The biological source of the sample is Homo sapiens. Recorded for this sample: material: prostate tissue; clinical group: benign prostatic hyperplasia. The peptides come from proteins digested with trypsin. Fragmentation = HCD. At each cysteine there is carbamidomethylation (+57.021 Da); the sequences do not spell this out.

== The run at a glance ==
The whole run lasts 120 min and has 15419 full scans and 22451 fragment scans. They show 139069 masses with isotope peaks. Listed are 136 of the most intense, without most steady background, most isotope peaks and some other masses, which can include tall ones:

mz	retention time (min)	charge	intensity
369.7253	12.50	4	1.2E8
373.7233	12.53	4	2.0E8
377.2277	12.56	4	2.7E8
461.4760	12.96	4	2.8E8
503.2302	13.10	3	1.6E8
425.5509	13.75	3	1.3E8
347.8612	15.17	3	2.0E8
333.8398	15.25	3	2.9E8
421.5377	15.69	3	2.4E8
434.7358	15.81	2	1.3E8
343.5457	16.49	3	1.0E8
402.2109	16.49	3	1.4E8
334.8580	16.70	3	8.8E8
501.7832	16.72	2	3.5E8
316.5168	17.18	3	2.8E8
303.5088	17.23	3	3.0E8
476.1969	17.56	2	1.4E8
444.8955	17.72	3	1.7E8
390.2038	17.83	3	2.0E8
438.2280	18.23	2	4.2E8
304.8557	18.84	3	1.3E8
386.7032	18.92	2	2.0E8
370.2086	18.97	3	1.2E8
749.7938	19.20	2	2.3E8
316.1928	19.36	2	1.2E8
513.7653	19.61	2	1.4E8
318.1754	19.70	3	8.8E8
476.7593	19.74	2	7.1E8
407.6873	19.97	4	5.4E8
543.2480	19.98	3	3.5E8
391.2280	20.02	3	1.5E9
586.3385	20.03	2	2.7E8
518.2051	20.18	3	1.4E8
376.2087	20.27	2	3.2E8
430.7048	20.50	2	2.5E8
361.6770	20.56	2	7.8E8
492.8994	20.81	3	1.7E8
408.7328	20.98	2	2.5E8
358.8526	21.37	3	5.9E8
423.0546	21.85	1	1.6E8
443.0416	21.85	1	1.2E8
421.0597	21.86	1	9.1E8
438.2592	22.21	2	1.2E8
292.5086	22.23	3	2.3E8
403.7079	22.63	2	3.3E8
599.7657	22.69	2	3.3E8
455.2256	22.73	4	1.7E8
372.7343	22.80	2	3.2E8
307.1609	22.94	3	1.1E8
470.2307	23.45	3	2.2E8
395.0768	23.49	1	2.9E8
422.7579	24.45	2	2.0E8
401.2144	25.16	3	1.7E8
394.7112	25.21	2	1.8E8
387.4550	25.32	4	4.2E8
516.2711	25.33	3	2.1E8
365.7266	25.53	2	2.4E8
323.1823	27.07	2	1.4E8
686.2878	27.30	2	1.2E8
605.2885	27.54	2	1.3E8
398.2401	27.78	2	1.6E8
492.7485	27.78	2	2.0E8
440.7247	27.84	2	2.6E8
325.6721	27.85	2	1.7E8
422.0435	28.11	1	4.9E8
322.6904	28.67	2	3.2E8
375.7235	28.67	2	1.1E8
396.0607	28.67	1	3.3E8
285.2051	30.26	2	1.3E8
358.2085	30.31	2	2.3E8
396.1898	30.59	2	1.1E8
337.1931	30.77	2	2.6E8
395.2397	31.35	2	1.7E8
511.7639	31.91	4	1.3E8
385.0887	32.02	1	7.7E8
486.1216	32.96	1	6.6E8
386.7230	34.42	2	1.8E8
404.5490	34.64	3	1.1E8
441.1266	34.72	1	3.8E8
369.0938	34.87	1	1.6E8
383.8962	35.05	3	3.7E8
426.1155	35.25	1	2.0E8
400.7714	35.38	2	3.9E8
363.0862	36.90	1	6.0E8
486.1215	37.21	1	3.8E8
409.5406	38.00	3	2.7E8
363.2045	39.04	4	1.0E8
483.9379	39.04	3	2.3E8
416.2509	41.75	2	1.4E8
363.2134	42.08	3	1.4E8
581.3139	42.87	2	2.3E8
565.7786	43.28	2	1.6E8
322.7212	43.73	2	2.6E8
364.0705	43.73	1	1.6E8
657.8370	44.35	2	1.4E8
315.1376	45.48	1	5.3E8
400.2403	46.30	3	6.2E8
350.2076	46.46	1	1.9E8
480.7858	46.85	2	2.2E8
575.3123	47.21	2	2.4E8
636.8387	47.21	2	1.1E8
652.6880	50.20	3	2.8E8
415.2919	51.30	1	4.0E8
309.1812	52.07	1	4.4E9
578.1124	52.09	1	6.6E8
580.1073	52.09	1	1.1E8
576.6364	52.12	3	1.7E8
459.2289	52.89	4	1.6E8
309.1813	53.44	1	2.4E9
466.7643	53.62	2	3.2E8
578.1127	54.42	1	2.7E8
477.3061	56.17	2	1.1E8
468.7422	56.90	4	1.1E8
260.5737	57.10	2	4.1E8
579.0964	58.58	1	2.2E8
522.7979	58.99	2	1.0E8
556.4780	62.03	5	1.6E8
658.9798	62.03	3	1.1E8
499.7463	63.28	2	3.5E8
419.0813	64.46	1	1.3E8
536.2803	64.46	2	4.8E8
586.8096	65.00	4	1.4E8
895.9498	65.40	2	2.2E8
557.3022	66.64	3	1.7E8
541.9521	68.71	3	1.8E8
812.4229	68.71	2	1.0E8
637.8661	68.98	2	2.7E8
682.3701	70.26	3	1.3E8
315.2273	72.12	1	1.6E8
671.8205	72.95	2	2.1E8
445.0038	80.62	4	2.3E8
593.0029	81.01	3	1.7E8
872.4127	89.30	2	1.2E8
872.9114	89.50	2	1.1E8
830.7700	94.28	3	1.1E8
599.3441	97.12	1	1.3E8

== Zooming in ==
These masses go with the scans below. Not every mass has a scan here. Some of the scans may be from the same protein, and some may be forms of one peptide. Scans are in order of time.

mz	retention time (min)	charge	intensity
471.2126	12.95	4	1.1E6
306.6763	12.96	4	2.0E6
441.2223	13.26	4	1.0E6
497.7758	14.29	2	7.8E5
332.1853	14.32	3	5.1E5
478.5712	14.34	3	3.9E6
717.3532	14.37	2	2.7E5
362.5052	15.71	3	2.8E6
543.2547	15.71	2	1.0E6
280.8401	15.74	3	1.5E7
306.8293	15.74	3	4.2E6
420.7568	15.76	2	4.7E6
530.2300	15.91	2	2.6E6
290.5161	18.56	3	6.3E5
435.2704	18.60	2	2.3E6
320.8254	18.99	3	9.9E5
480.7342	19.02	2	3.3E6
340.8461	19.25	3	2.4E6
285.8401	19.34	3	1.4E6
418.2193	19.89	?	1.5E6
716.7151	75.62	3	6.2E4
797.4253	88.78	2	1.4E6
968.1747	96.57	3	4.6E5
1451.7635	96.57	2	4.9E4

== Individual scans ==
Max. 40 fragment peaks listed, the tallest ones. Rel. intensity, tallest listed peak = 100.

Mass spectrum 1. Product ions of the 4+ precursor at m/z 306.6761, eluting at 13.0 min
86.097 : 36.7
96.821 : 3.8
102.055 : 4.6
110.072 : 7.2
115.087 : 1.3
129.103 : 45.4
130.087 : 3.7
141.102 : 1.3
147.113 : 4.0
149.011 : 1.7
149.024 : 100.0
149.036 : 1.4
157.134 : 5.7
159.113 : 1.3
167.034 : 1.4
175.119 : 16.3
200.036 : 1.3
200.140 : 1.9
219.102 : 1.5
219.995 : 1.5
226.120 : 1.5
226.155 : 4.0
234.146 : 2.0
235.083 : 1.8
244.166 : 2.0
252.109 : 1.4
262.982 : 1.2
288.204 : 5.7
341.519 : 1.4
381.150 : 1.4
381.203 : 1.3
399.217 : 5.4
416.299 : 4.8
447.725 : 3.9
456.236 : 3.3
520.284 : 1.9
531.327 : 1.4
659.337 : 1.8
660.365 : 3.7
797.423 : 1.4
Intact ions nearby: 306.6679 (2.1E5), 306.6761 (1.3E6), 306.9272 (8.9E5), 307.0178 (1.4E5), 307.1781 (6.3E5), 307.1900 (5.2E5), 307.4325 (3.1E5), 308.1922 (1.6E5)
Top hit: ALKNHEDKIR
ID confidence: near certain
Interpreted peaks: imm(L/I) 86.097, y1 175.119, imm(H) 110.072, y2 288.204, a2 157.134, y6 2+ 399.217, y3 416.299, imm(E) 102.055, y7-NH3 2+ 447.725, y5 660.365, y7 2+ 456.236, y8 2+ 520.284, y3-NH3 2+ 200.140, y4 531.327, NHE internal 381.150, y6 797.423

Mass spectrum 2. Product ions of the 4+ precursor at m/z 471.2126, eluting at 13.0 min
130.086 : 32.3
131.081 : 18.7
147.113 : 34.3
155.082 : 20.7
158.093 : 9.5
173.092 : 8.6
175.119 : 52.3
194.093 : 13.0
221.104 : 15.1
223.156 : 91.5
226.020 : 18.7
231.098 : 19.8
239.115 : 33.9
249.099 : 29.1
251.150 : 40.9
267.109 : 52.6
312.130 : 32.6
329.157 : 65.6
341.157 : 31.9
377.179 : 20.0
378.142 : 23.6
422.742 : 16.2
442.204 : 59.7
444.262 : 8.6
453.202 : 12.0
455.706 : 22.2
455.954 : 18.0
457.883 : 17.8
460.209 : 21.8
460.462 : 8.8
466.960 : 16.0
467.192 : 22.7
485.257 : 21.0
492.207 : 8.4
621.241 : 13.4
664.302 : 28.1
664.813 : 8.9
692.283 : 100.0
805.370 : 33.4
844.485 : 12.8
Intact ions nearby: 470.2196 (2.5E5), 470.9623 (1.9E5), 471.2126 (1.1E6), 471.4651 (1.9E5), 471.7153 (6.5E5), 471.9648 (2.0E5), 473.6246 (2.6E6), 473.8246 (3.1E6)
Top hit: unknown

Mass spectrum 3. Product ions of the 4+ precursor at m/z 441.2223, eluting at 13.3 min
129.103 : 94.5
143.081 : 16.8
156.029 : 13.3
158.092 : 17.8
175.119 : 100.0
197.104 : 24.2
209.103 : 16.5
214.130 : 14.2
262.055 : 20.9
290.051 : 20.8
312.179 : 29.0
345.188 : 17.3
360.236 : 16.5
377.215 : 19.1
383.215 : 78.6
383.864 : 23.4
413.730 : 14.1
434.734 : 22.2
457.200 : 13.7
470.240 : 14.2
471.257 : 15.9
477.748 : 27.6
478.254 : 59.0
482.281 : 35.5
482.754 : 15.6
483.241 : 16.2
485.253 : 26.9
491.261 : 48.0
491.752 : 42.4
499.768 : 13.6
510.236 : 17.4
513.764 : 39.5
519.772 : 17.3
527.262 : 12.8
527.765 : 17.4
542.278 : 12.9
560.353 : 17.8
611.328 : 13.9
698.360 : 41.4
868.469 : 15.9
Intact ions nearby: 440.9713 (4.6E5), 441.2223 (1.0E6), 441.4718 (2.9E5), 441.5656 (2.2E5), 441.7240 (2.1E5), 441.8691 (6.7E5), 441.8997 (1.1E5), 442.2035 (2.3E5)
Top hit: GRPGEGRGNTATETTTR with an M+1 precursor
ID confidence: very likely
Interpreted peaks: y1 175.119, b2-NH3 197.104, y3 377.215, y1-NH3 158.092, b11 2+ iso1 527.765, b2 214.130, b11 2+ 527.262

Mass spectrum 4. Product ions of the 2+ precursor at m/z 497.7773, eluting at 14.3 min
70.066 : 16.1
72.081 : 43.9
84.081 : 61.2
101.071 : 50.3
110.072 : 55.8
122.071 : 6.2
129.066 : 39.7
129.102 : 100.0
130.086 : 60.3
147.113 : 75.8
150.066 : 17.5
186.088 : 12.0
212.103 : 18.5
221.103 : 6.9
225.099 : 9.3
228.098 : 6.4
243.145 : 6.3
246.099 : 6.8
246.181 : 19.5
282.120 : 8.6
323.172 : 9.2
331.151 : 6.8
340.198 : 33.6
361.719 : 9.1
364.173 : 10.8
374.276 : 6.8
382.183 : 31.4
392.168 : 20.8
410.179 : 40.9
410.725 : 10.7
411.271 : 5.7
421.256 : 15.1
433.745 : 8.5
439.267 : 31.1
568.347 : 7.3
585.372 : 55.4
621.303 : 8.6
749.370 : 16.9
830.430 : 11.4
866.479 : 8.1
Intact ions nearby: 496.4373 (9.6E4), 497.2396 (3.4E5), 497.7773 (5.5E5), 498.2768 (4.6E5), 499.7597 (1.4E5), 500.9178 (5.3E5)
Top hit: GAGSHPNKVK
ID confidence: near certain
Interpreted peaks: y1-H2O 129.102, y1 147.113, imm(K-NH3) 84.081, y1-NH3 130.086, imm(H) 110.072, y5 585.372, a2 101.071, imm(V) 72.081, b5 410.179, b2 129.066, PNK internal 340.198, a5 382.183, PNKV internal 439.267, b5-H2O 392.168, y2 246.181, PN internal 212.103, b8 749.370, imm(P) 70.066, b3 186.088, b9-H2O 830.430, SH internal 225.099, y6 2+ 361.719, GSH internal 282.120, y8 2+ 433.745, y8 866.479, y5-NH3 568.347, y3 374.276, NK internal 243.145

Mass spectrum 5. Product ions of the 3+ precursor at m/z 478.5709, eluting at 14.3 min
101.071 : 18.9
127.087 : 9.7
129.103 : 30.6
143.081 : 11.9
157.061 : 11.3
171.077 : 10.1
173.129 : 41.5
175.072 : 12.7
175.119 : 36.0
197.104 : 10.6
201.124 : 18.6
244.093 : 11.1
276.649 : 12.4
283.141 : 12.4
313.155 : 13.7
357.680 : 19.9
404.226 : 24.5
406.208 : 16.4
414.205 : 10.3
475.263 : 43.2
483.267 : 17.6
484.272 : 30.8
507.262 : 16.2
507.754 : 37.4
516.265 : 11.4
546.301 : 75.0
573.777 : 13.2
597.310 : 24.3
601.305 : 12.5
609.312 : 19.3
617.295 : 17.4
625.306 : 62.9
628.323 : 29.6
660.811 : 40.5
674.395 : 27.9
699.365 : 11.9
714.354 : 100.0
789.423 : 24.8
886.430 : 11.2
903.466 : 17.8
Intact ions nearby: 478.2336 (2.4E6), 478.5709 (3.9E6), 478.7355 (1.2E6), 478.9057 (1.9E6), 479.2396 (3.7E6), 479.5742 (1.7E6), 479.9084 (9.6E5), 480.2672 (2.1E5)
Top hit: LSSDQNDKAASAAR
ID confidence: near certain
Interpreted peaks: y6 546.301, y5 475.263, a2 173.129, y13 2+ 660.811, y10-NH3 2+ 507.754, y1 175.119, y7 674.395, y8 789.423, y4 404.226, imm(Q) 101.071, b2 201.124, y9 903.466, y12 2+ 617.295, y10-H2O 2+ 507.262, y11 2+ 573.777, SS internal 175.072, AA internal 143.081, y10 2+ 516.265, SS-H2O internal 157.061, DQ internal 244.093

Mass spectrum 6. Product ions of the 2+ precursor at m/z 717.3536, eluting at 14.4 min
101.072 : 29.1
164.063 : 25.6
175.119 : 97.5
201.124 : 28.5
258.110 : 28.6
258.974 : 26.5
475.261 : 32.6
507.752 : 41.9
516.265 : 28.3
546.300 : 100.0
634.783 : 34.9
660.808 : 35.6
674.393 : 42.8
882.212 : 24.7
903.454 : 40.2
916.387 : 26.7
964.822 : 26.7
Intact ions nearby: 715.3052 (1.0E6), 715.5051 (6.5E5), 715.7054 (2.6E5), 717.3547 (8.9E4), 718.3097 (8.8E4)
The same neutral mass as scan 5, at another charge and at about the same time. The peaks in common include that scan's b2, y1, y5, y6, y7, y9, y10 2+ and y13 2+.
Top hit: LSSDQNDKAASAAR
ID confidence: near certain
Interpreted peaks: y6 546.300, y1 175.119, y7 674.393, y10-NH3 2+ 507.752, y9 903.454, y13 2+ 660.808, y5 475.261, imm(Q) 101.072, b2 201.124, y10 2+ 516.265

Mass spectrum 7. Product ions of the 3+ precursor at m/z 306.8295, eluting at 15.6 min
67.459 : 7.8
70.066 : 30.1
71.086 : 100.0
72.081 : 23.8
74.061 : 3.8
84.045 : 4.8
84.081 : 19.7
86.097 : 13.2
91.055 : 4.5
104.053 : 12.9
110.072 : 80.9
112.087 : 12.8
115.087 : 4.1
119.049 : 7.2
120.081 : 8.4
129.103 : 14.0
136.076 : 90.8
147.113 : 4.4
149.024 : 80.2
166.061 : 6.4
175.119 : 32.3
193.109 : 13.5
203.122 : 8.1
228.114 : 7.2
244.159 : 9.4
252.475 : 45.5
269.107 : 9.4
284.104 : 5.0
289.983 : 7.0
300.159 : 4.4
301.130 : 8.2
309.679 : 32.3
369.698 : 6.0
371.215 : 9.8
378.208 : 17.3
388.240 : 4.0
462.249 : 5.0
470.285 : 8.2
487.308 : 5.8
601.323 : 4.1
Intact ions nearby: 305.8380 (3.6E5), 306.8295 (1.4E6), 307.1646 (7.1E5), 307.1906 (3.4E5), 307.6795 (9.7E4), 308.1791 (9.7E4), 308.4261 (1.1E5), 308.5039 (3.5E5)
Top hit: YHMVGRR
ID confidence: near certain
Interpreted peaks: imm(Y) 136.076, imm(H) 110.072, y6 3+ 252.475, y1 175.119, y5 2+ 309.679, imm(V) 72.081, y6 2+ 378.208, imm(M) 104.053, imm(R-NH3) 112.087, y3-NH3 371.215, y4 2+ 244.159, HM internal 269.107, b2 301.130, y4-NH3 470.285, y6-NH3 2+ 369.698, y4 487.308, y5-NH3 601.323, y3 388.240

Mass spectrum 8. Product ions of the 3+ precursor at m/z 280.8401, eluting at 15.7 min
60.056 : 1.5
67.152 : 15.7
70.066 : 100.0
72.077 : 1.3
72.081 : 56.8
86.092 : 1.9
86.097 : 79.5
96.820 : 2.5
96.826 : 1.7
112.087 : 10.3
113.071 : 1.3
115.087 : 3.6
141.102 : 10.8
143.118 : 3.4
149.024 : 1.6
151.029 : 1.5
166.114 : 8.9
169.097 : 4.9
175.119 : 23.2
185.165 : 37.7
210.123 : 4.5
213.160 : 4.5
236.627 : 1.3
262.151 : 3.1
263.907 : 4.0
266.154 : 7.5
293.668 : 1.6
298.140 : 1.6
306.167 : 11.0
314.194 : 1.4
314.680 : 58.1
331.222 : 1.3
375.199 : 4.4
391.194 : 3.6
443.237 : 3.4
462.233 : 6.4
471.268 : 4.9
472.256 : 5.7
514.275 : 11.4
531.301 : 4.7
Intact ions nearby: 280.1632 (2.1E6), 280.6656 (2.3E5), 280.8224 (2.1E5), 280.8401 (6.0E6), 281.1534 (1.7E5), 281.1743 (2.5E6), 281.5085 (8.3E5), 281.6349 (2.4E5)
Top hit: LVPAERR
ID confidence: very likely
Interpreted peaks: imm(P) 70.066, imm(L/I) 86.097, y5 2+ 314.680, imm(V) 72.081, a2 185.165, y1 175.119, y4-NH3 514.275, y5-NH3 2+ 306.167, PA-CO internal 141.102, imm(R-NH3) 112.087, y2 2+ 166.114, y4 2+ 266.154, PA internal 169.097, y4 531.301, y5 3+ 210.123, b2 213.160, y3-NH3 443.237, PAE internal 298.140, y2-NH3 314.194, y2 331.222

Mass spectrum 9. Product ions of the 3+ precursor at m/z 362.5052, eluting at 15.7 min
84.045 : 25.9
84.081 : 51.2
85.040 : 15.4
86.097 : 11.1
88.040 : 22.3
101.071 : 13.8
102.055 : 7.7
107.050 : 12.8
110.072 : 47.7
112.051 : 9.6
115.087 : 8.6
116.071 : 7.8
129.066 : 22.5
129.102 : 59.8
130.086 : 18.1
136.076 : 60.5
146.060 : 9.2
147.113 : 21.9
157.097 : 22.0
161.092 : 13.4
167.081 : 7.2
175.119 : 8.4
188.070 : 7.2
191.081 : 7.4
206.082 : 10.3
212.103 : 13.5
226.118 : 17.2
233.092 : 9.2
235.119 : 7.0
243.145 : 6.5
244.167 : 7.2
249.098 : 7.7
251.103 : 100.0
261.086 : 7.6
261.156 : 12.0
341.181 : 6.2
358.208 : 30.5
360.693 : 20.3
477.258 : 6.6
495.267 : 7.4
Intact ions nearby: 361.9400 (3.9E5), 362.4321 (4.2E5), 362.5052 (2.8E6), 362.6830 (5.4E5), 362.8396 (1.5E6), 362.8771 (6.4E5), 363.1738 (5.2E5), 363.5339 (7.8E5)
Top hit: DYSPQHPNK
ID confidence: near certain
Interpreted peaks: a2 251.103, imm(Y) 136.076, y1-H2O 129.102, imm(K-NH3) 84.081, imm(H) 110.072, y3 358.208, imm(Q-NH3) 84.045, a1 88.040, y1 147.113, y6 2+ 360.693, y1-NH3 130.086, PQ internal 226.118, imm(Q) 101.071, PN internal 212.103, y2 261.156, b2-H2O 261.086, y4 495.267, HP internal 235.119, y4-H2O 477.258, y2-H2O 243.145, y3-NH3 341.181

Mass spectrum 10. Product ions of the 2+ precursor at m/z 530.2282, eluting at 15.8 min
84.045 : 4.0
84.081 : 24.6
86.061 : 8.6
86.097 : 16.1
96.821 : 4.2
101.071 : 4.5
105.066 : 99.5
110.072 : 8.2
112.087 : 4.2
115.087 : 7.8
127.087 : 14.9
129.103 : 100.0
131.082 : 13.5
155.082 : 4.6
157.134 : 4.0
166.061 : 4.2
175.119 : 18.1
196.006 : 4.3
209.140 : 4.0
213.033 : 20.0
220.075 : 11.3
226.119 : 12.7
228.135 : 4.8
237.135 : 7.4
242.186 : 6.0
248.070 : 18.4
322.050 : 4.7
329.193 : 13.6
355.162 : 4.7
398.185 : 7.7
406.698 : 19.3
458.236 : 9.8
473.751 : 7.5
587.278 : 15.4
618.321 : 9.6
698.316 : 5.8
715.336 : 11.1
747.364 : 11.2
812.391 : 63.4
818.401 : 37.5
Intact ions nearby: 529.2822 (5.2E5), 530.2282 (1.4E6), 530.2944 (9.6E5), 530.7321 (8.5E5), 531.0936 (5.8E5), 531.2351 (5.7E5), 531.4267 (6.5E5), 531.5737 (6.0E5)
Top hit: SCPQEEGPR
ID confidence: near certain
Interpreted peaks: y7 812.391, y7 2+ 406.698, b2 248.070, y1 175.119, y5 587.278, y3 329.193, a2 220.075, y6 715.336, y4 458.236, y7-NH3 2+ 398.185, y6-NH3 698.316, PQE internal 355.162, imm(Q) 101.071, imm(R-NH3) 112.087, imm(E-H2O) 84.045

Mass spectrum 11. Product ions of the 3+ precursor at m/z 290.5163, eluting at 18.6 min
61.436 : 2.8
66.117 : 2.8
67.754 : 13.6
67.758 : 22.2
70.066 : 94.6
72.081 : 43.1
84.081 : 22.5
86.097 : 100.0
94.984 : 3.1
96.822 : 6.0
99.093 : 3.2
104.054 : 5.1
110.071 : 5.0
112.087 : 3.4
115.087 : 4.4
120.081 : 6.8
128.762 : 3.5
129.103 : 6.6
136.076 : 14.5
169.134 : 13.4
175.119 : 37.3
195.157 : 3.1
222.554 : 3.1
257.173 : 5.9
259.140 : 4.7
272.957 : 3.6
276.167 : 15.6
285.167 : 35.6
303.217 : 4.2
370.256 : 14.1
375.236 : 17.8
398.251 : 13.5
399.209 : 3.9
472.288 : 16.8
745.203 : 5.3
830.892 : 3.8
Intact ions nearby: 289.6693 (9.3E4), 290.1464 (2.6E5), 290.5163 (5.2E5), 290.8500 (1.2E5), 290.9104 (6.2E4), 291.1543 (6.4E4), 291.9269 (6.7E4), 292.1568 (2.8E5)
Top hit: RQLPVTR
ID confidence: near certain
Interpreted peaks: imm(L/I) 86.097, imm(P) 70.066, imm(V) 72.081, y1 175.119, b2 285.167, y3 375.236, y4 472.288, y2 276.167, a3 370.256, b3 398.251, a2 257.173, y2-NH3 259.140, imm(R-NH3) 112.087

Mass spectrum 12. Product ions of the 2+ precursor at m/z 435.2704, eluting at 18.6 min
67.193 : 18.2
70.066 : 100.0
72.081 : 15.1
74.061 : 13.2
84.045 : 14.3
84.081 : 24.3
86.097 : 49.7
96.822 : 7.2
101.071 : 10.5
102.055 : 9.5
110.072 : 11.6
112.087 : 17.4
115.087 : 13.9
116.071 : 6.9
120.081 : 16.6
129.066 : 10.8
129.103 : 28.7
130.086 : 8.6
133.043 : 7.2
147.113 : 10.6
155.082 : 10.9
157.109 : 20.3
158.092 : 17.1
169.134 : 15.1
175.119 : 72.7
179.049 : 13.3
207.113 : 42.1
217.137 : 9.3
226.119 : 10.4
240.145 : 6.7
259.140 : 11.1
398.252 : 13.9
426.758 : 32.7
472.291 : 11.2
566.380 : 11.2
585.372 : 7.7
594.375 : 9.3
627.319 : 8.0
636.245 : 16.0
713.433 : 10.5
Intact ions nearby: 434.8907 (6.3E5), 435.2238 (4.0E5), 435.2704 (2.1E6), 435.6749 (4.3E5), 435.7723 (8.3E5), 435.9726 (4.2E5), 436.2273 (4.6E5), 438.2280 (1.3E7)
Same neutral mass as scan 11, in a different charge state and at about the same time. Shared peaks include that scan's b3, y1 and y4.
Top hit: RQLPVTR
ID confidence: near certain
Interpreted peaks: imm(P) 70.066, y1 175.119, imm(L/I) 86.097, precursor-NH3 2+ 426.758, y1-H2O 157.109, imm(R-NH3) 112.087, y1-NH3 158.092, imm(V) 72.081, imm(Q-NH3) 84.045, b3 398.252, imm(T) 74.061, y4 472.291, a5 566.380, y2-NH3 259.140, imm(Q) 101.071, y6 713.433, b5 594.375, y5 585.372

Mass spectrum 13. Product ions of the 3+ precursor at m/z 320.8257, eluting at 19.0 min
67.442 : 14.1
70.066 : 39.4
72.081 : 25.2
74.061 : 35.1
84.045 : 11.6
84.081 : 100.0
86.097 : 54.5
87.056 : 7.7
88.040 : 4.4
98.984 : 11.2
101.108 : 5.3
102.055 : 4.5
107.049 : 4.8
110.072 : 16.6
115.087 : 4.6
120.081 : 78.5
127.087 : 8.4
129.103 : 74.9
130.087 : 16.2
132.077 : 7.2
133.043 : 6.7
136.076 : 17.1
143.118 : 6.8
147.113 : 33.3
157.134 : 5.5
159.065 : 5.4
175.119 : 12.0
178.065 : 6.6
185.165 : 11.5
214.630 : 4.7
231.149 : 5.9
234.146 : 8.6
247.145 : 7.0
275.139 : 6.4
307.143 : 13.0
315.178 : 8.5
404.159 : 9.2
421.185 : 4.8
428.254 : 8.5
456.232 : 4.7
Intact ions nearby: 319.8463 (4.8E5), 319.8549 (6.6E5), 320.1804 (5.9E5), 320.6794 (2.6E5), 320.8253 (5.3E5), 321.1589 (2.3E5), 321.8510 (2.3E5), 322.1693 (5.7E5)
Top hit: KYFTNCK
ID confidence: very likely
Interpreted peaks: imm(K-NH3) 84.081, imm(F) 120.081, y1-H2O 129.103, y1 2+ 74.061, y1 147.113, imm(Y) 136.076, y1-NH3 130.087, y2 307.143, y3-NH3 404.159, imm(N) 87.056, imm(C(cam)) 133.043, b2-NH3 275.139, a1 101.108, y3 421.185

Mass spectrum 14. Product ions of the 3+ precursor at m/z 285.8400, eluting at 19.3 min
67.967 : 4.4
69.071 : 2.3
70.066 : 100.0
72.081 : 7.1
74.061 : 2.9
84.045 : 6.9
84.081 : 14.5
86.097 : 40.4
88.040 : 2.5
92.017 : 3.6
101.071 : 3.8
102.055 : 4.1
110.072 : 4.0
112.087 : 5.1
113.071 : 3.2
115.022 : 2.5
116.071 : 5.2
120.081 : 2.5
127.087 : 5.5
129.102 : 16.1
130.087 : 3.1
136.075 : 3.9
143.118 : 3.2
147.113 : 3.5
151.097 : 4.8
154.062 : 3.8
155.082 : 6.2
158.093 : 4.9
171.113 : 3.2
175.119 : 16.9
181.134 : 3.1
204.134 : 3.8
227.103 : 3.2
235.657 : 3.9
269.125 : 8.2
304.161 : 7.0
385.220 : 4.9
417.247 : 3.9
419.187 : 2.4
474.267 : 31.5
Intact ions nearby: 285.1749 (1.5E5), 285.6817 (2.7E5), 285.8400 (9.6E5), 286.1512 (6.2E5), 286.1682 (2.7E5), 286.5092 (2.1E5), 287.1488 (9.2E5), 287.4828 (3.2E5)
Top hit: LRDLGPGK
ID confidence: likely
Interpreted peaks: imm(P) 70.066, imm(L/I) 86.097, y1-H2O 129.102, imm(K-NH3) 84.081, GP internal 155.082, b2-NH3 2+ 127.087, imm(R-NH3) 112.087, b3 385.220, y3 2+ 151.097, y2 204.134, y1 147.113, LG-CO internal 143.118, LG internal 171.113, y1-NH3 130.087, y1 2+ 74.061, imm(D) 88.040

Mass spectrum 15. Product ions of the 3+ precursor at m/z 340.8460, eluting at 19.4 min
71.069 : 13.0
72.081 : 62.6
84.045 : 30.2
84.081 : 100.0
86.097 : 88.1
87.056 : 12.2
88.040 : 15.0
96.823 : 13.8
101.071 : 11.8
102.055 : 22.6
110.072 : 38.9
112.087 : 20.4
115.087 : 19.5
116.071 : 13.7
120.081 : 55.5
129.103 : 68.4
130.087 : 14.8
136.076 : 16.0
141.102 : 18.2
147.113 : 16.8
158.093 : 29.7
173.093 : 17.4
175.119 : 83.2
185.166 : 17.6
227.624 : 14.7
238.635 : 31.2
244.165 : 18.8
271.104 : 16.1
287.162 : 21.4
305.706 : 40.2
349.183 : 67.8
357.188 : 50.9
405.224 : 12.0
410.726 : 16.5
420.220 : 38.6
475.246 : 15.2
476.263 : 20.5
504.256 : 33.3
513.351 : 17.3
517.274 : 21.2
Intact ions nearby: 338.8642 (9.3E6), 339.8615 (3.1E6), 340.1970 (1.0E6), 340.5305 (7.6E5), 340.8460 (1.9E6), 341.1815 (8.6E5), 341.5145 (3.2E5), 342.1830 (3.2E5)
Top hit: AERFPASSR
ID confidence: near certain
Interpreted peaks: y1 175.119, y3 349.183, imm(F) 120.081, b3 357.188, y4 420.220, b4 504.256, imm(E-H2O) 84.045, y1-NH3 158.093, imm(E) 102.055, y5 517.274, a4 476.263, imm(R-NH3) 112.087, a2 173.093, y7 2+ 410.726, y8 2+ 475.246

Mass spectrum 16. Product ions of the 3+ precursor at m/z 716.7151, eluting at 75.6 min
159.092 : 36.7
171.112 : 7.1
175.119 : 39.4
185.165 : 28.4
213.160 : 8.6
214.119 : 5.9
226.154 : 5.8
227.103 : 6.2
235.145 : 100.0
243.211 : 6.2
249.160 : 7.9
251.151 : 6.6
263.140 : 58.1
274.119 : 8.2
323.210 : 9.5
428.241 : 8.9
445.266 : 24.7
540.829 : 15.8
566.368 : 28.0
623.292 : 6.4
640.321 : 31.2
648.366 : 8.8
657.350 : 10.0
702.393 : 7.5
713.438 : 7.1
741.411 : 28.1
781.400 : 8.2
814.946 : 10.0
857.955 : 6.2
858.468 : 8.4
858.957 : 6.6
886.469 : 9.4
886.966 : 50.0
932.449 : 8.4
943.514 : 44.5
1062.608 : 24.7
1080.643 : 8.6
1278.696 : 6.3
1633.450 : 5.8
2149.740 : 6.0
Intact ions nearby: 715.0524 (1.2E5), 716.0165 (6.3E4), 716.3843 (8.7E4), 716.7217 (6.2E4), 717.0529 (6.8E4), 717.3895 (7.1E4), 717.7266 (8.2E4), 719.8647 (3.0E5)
Top hit: VYIGSFWSQ(deam)PLLVPDNRR
ID confidence: toss-up
Interpreted peaks: a2 235.145, b2 263.140, y15 2+ 886.966, y16 2+ 943.514, y1 175.119, imm(W) 159.092, y5-NH3 640.321, y12 2+ 741.411, y3 445.266, y9-NH3 1062.608, y5 657.350, y13 2+ 814.946, y3-NH3 428.241, y11 2+ 648.366, y14 2+ 858.468, y11-NH3 1278.696, Q(deam)P internal 227.103

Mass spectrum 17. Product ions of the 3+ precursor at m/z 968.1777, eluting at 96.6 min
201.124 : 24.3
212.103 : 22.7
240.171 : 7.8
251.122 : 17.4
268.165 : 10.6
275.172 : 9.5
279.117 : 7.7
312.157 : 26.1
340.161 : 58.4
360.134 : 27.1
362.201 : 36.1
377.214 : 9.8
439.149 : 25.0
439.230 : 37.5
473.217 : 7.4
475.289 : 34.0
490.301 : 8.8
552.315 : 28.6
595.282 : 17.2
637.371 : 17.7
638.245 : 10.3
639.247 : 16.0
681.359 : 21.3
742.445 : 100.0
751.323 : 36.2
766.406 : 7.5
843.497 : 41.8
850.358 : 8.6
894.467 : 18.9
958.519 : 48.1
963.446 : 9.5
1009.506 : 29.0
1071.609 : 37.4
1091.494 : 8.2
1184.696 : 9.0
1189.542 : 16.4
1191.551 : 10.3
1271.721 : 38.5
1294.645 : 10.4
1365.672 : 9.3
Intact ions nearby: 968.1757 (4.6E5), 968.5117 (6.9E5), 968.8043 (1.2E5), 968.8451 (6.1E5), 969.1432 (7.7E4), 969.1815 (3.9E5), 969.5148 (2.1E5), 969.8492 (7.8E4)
Top hit: FMCAQLPNQVLESISIIDTPGILSGAK
ID confidence: near certain
Interpreted peaks: y8 742.445, PNQ internal 340.161, y10 958.519, y9 843.497, y13 1271.721, PNQV internal 439.230, y11 1071.609, b6 751.323, y4 362.201, y5 475.289, PNQVL internal 552.315, CAQ internal 360.134, b3 439.149, y2-NH3 201.124, PN internal 212.103, PNQVLE internal 681.359, a2 251.122, b10 1189.542, PGI internal 268.165, b5 638.245, y3 275.172, y12 1184.696, b2 279.117, CAQL internal 473.217

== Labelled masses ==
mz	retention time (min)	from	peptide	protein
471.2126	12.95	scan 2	unknown	-
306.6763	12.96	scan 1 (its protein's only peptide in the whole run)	ALKNHEDKIR	EHD1 (rests on one peptide)
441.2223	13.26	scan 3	GRPGEGRGNTATETTTR with an M+1 precursor	SMTN
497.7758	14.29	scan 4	GAGSHPNKVK	FLNA
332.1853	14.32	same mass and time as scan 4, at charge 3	GAGSHPNKVK	FLNA
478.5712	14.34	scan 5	LSSDQNDKAASAAR	LMNB2
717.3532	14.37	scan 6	LSSDQNDKAASAAR	LMNB2
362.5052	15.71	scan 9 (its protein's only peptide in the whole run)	DYSPQHPNK	OLFM4 (rests on one peptide)
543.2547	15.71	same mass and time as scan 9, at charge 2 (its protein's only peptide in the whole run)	DYSPQHPNK	OLFM4 (rests on one peptide)
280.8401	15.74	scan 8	LVPAERR	CAVIN1
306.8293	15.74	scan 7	YHMVGRR	TGFBI
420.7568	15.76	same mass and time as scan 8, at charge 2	LVPAERR	CAVIN1
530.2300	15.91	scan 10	SCPQEEGPR	SMTN
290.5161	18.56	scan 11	RQLPVTR	CAPZA1 (or a close relative)
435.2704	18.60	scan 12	RQLPVTR	CAPZA1 (or a close relative)
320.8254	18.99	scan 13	KYFTNCK	TGFBI
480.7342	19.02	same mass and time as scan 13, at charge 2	KYFTNCK	TGFBI
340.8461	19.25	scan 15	AERFPASSR	LDB3
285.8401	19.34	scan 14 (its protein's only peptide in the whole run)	LRDLGPGK (uncertain)	AGRN, if the peptide is right (rests on one peptide)
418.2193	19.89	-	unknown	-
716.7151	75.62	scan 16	VYIGSFWSQ(deam)PLLVPDNRR (only a guess)	EHD2, if the peptide is right
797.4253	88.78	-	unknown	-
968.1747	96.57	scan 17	FMCAQLPNQVLESISIIDTPGILSGAK	EHD2
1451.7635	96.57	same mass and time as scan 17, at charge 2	FMCAQLPNQVLESISIIDTPGILSGAK	EHD2

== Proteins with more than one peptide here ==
- Scans 3 and 10: 2 peptides of Smoothelin (SMTN, P53814). These scans cover residues 409-417 and 636-652 of its 917 residues.
- Scans 7 and 13: 2 peptides of Transforming growth factor-beta-induced protein ig-h3 (TGFBI, Q15582). These scans cover residues 60-66 and 173-179 of its 683 residues.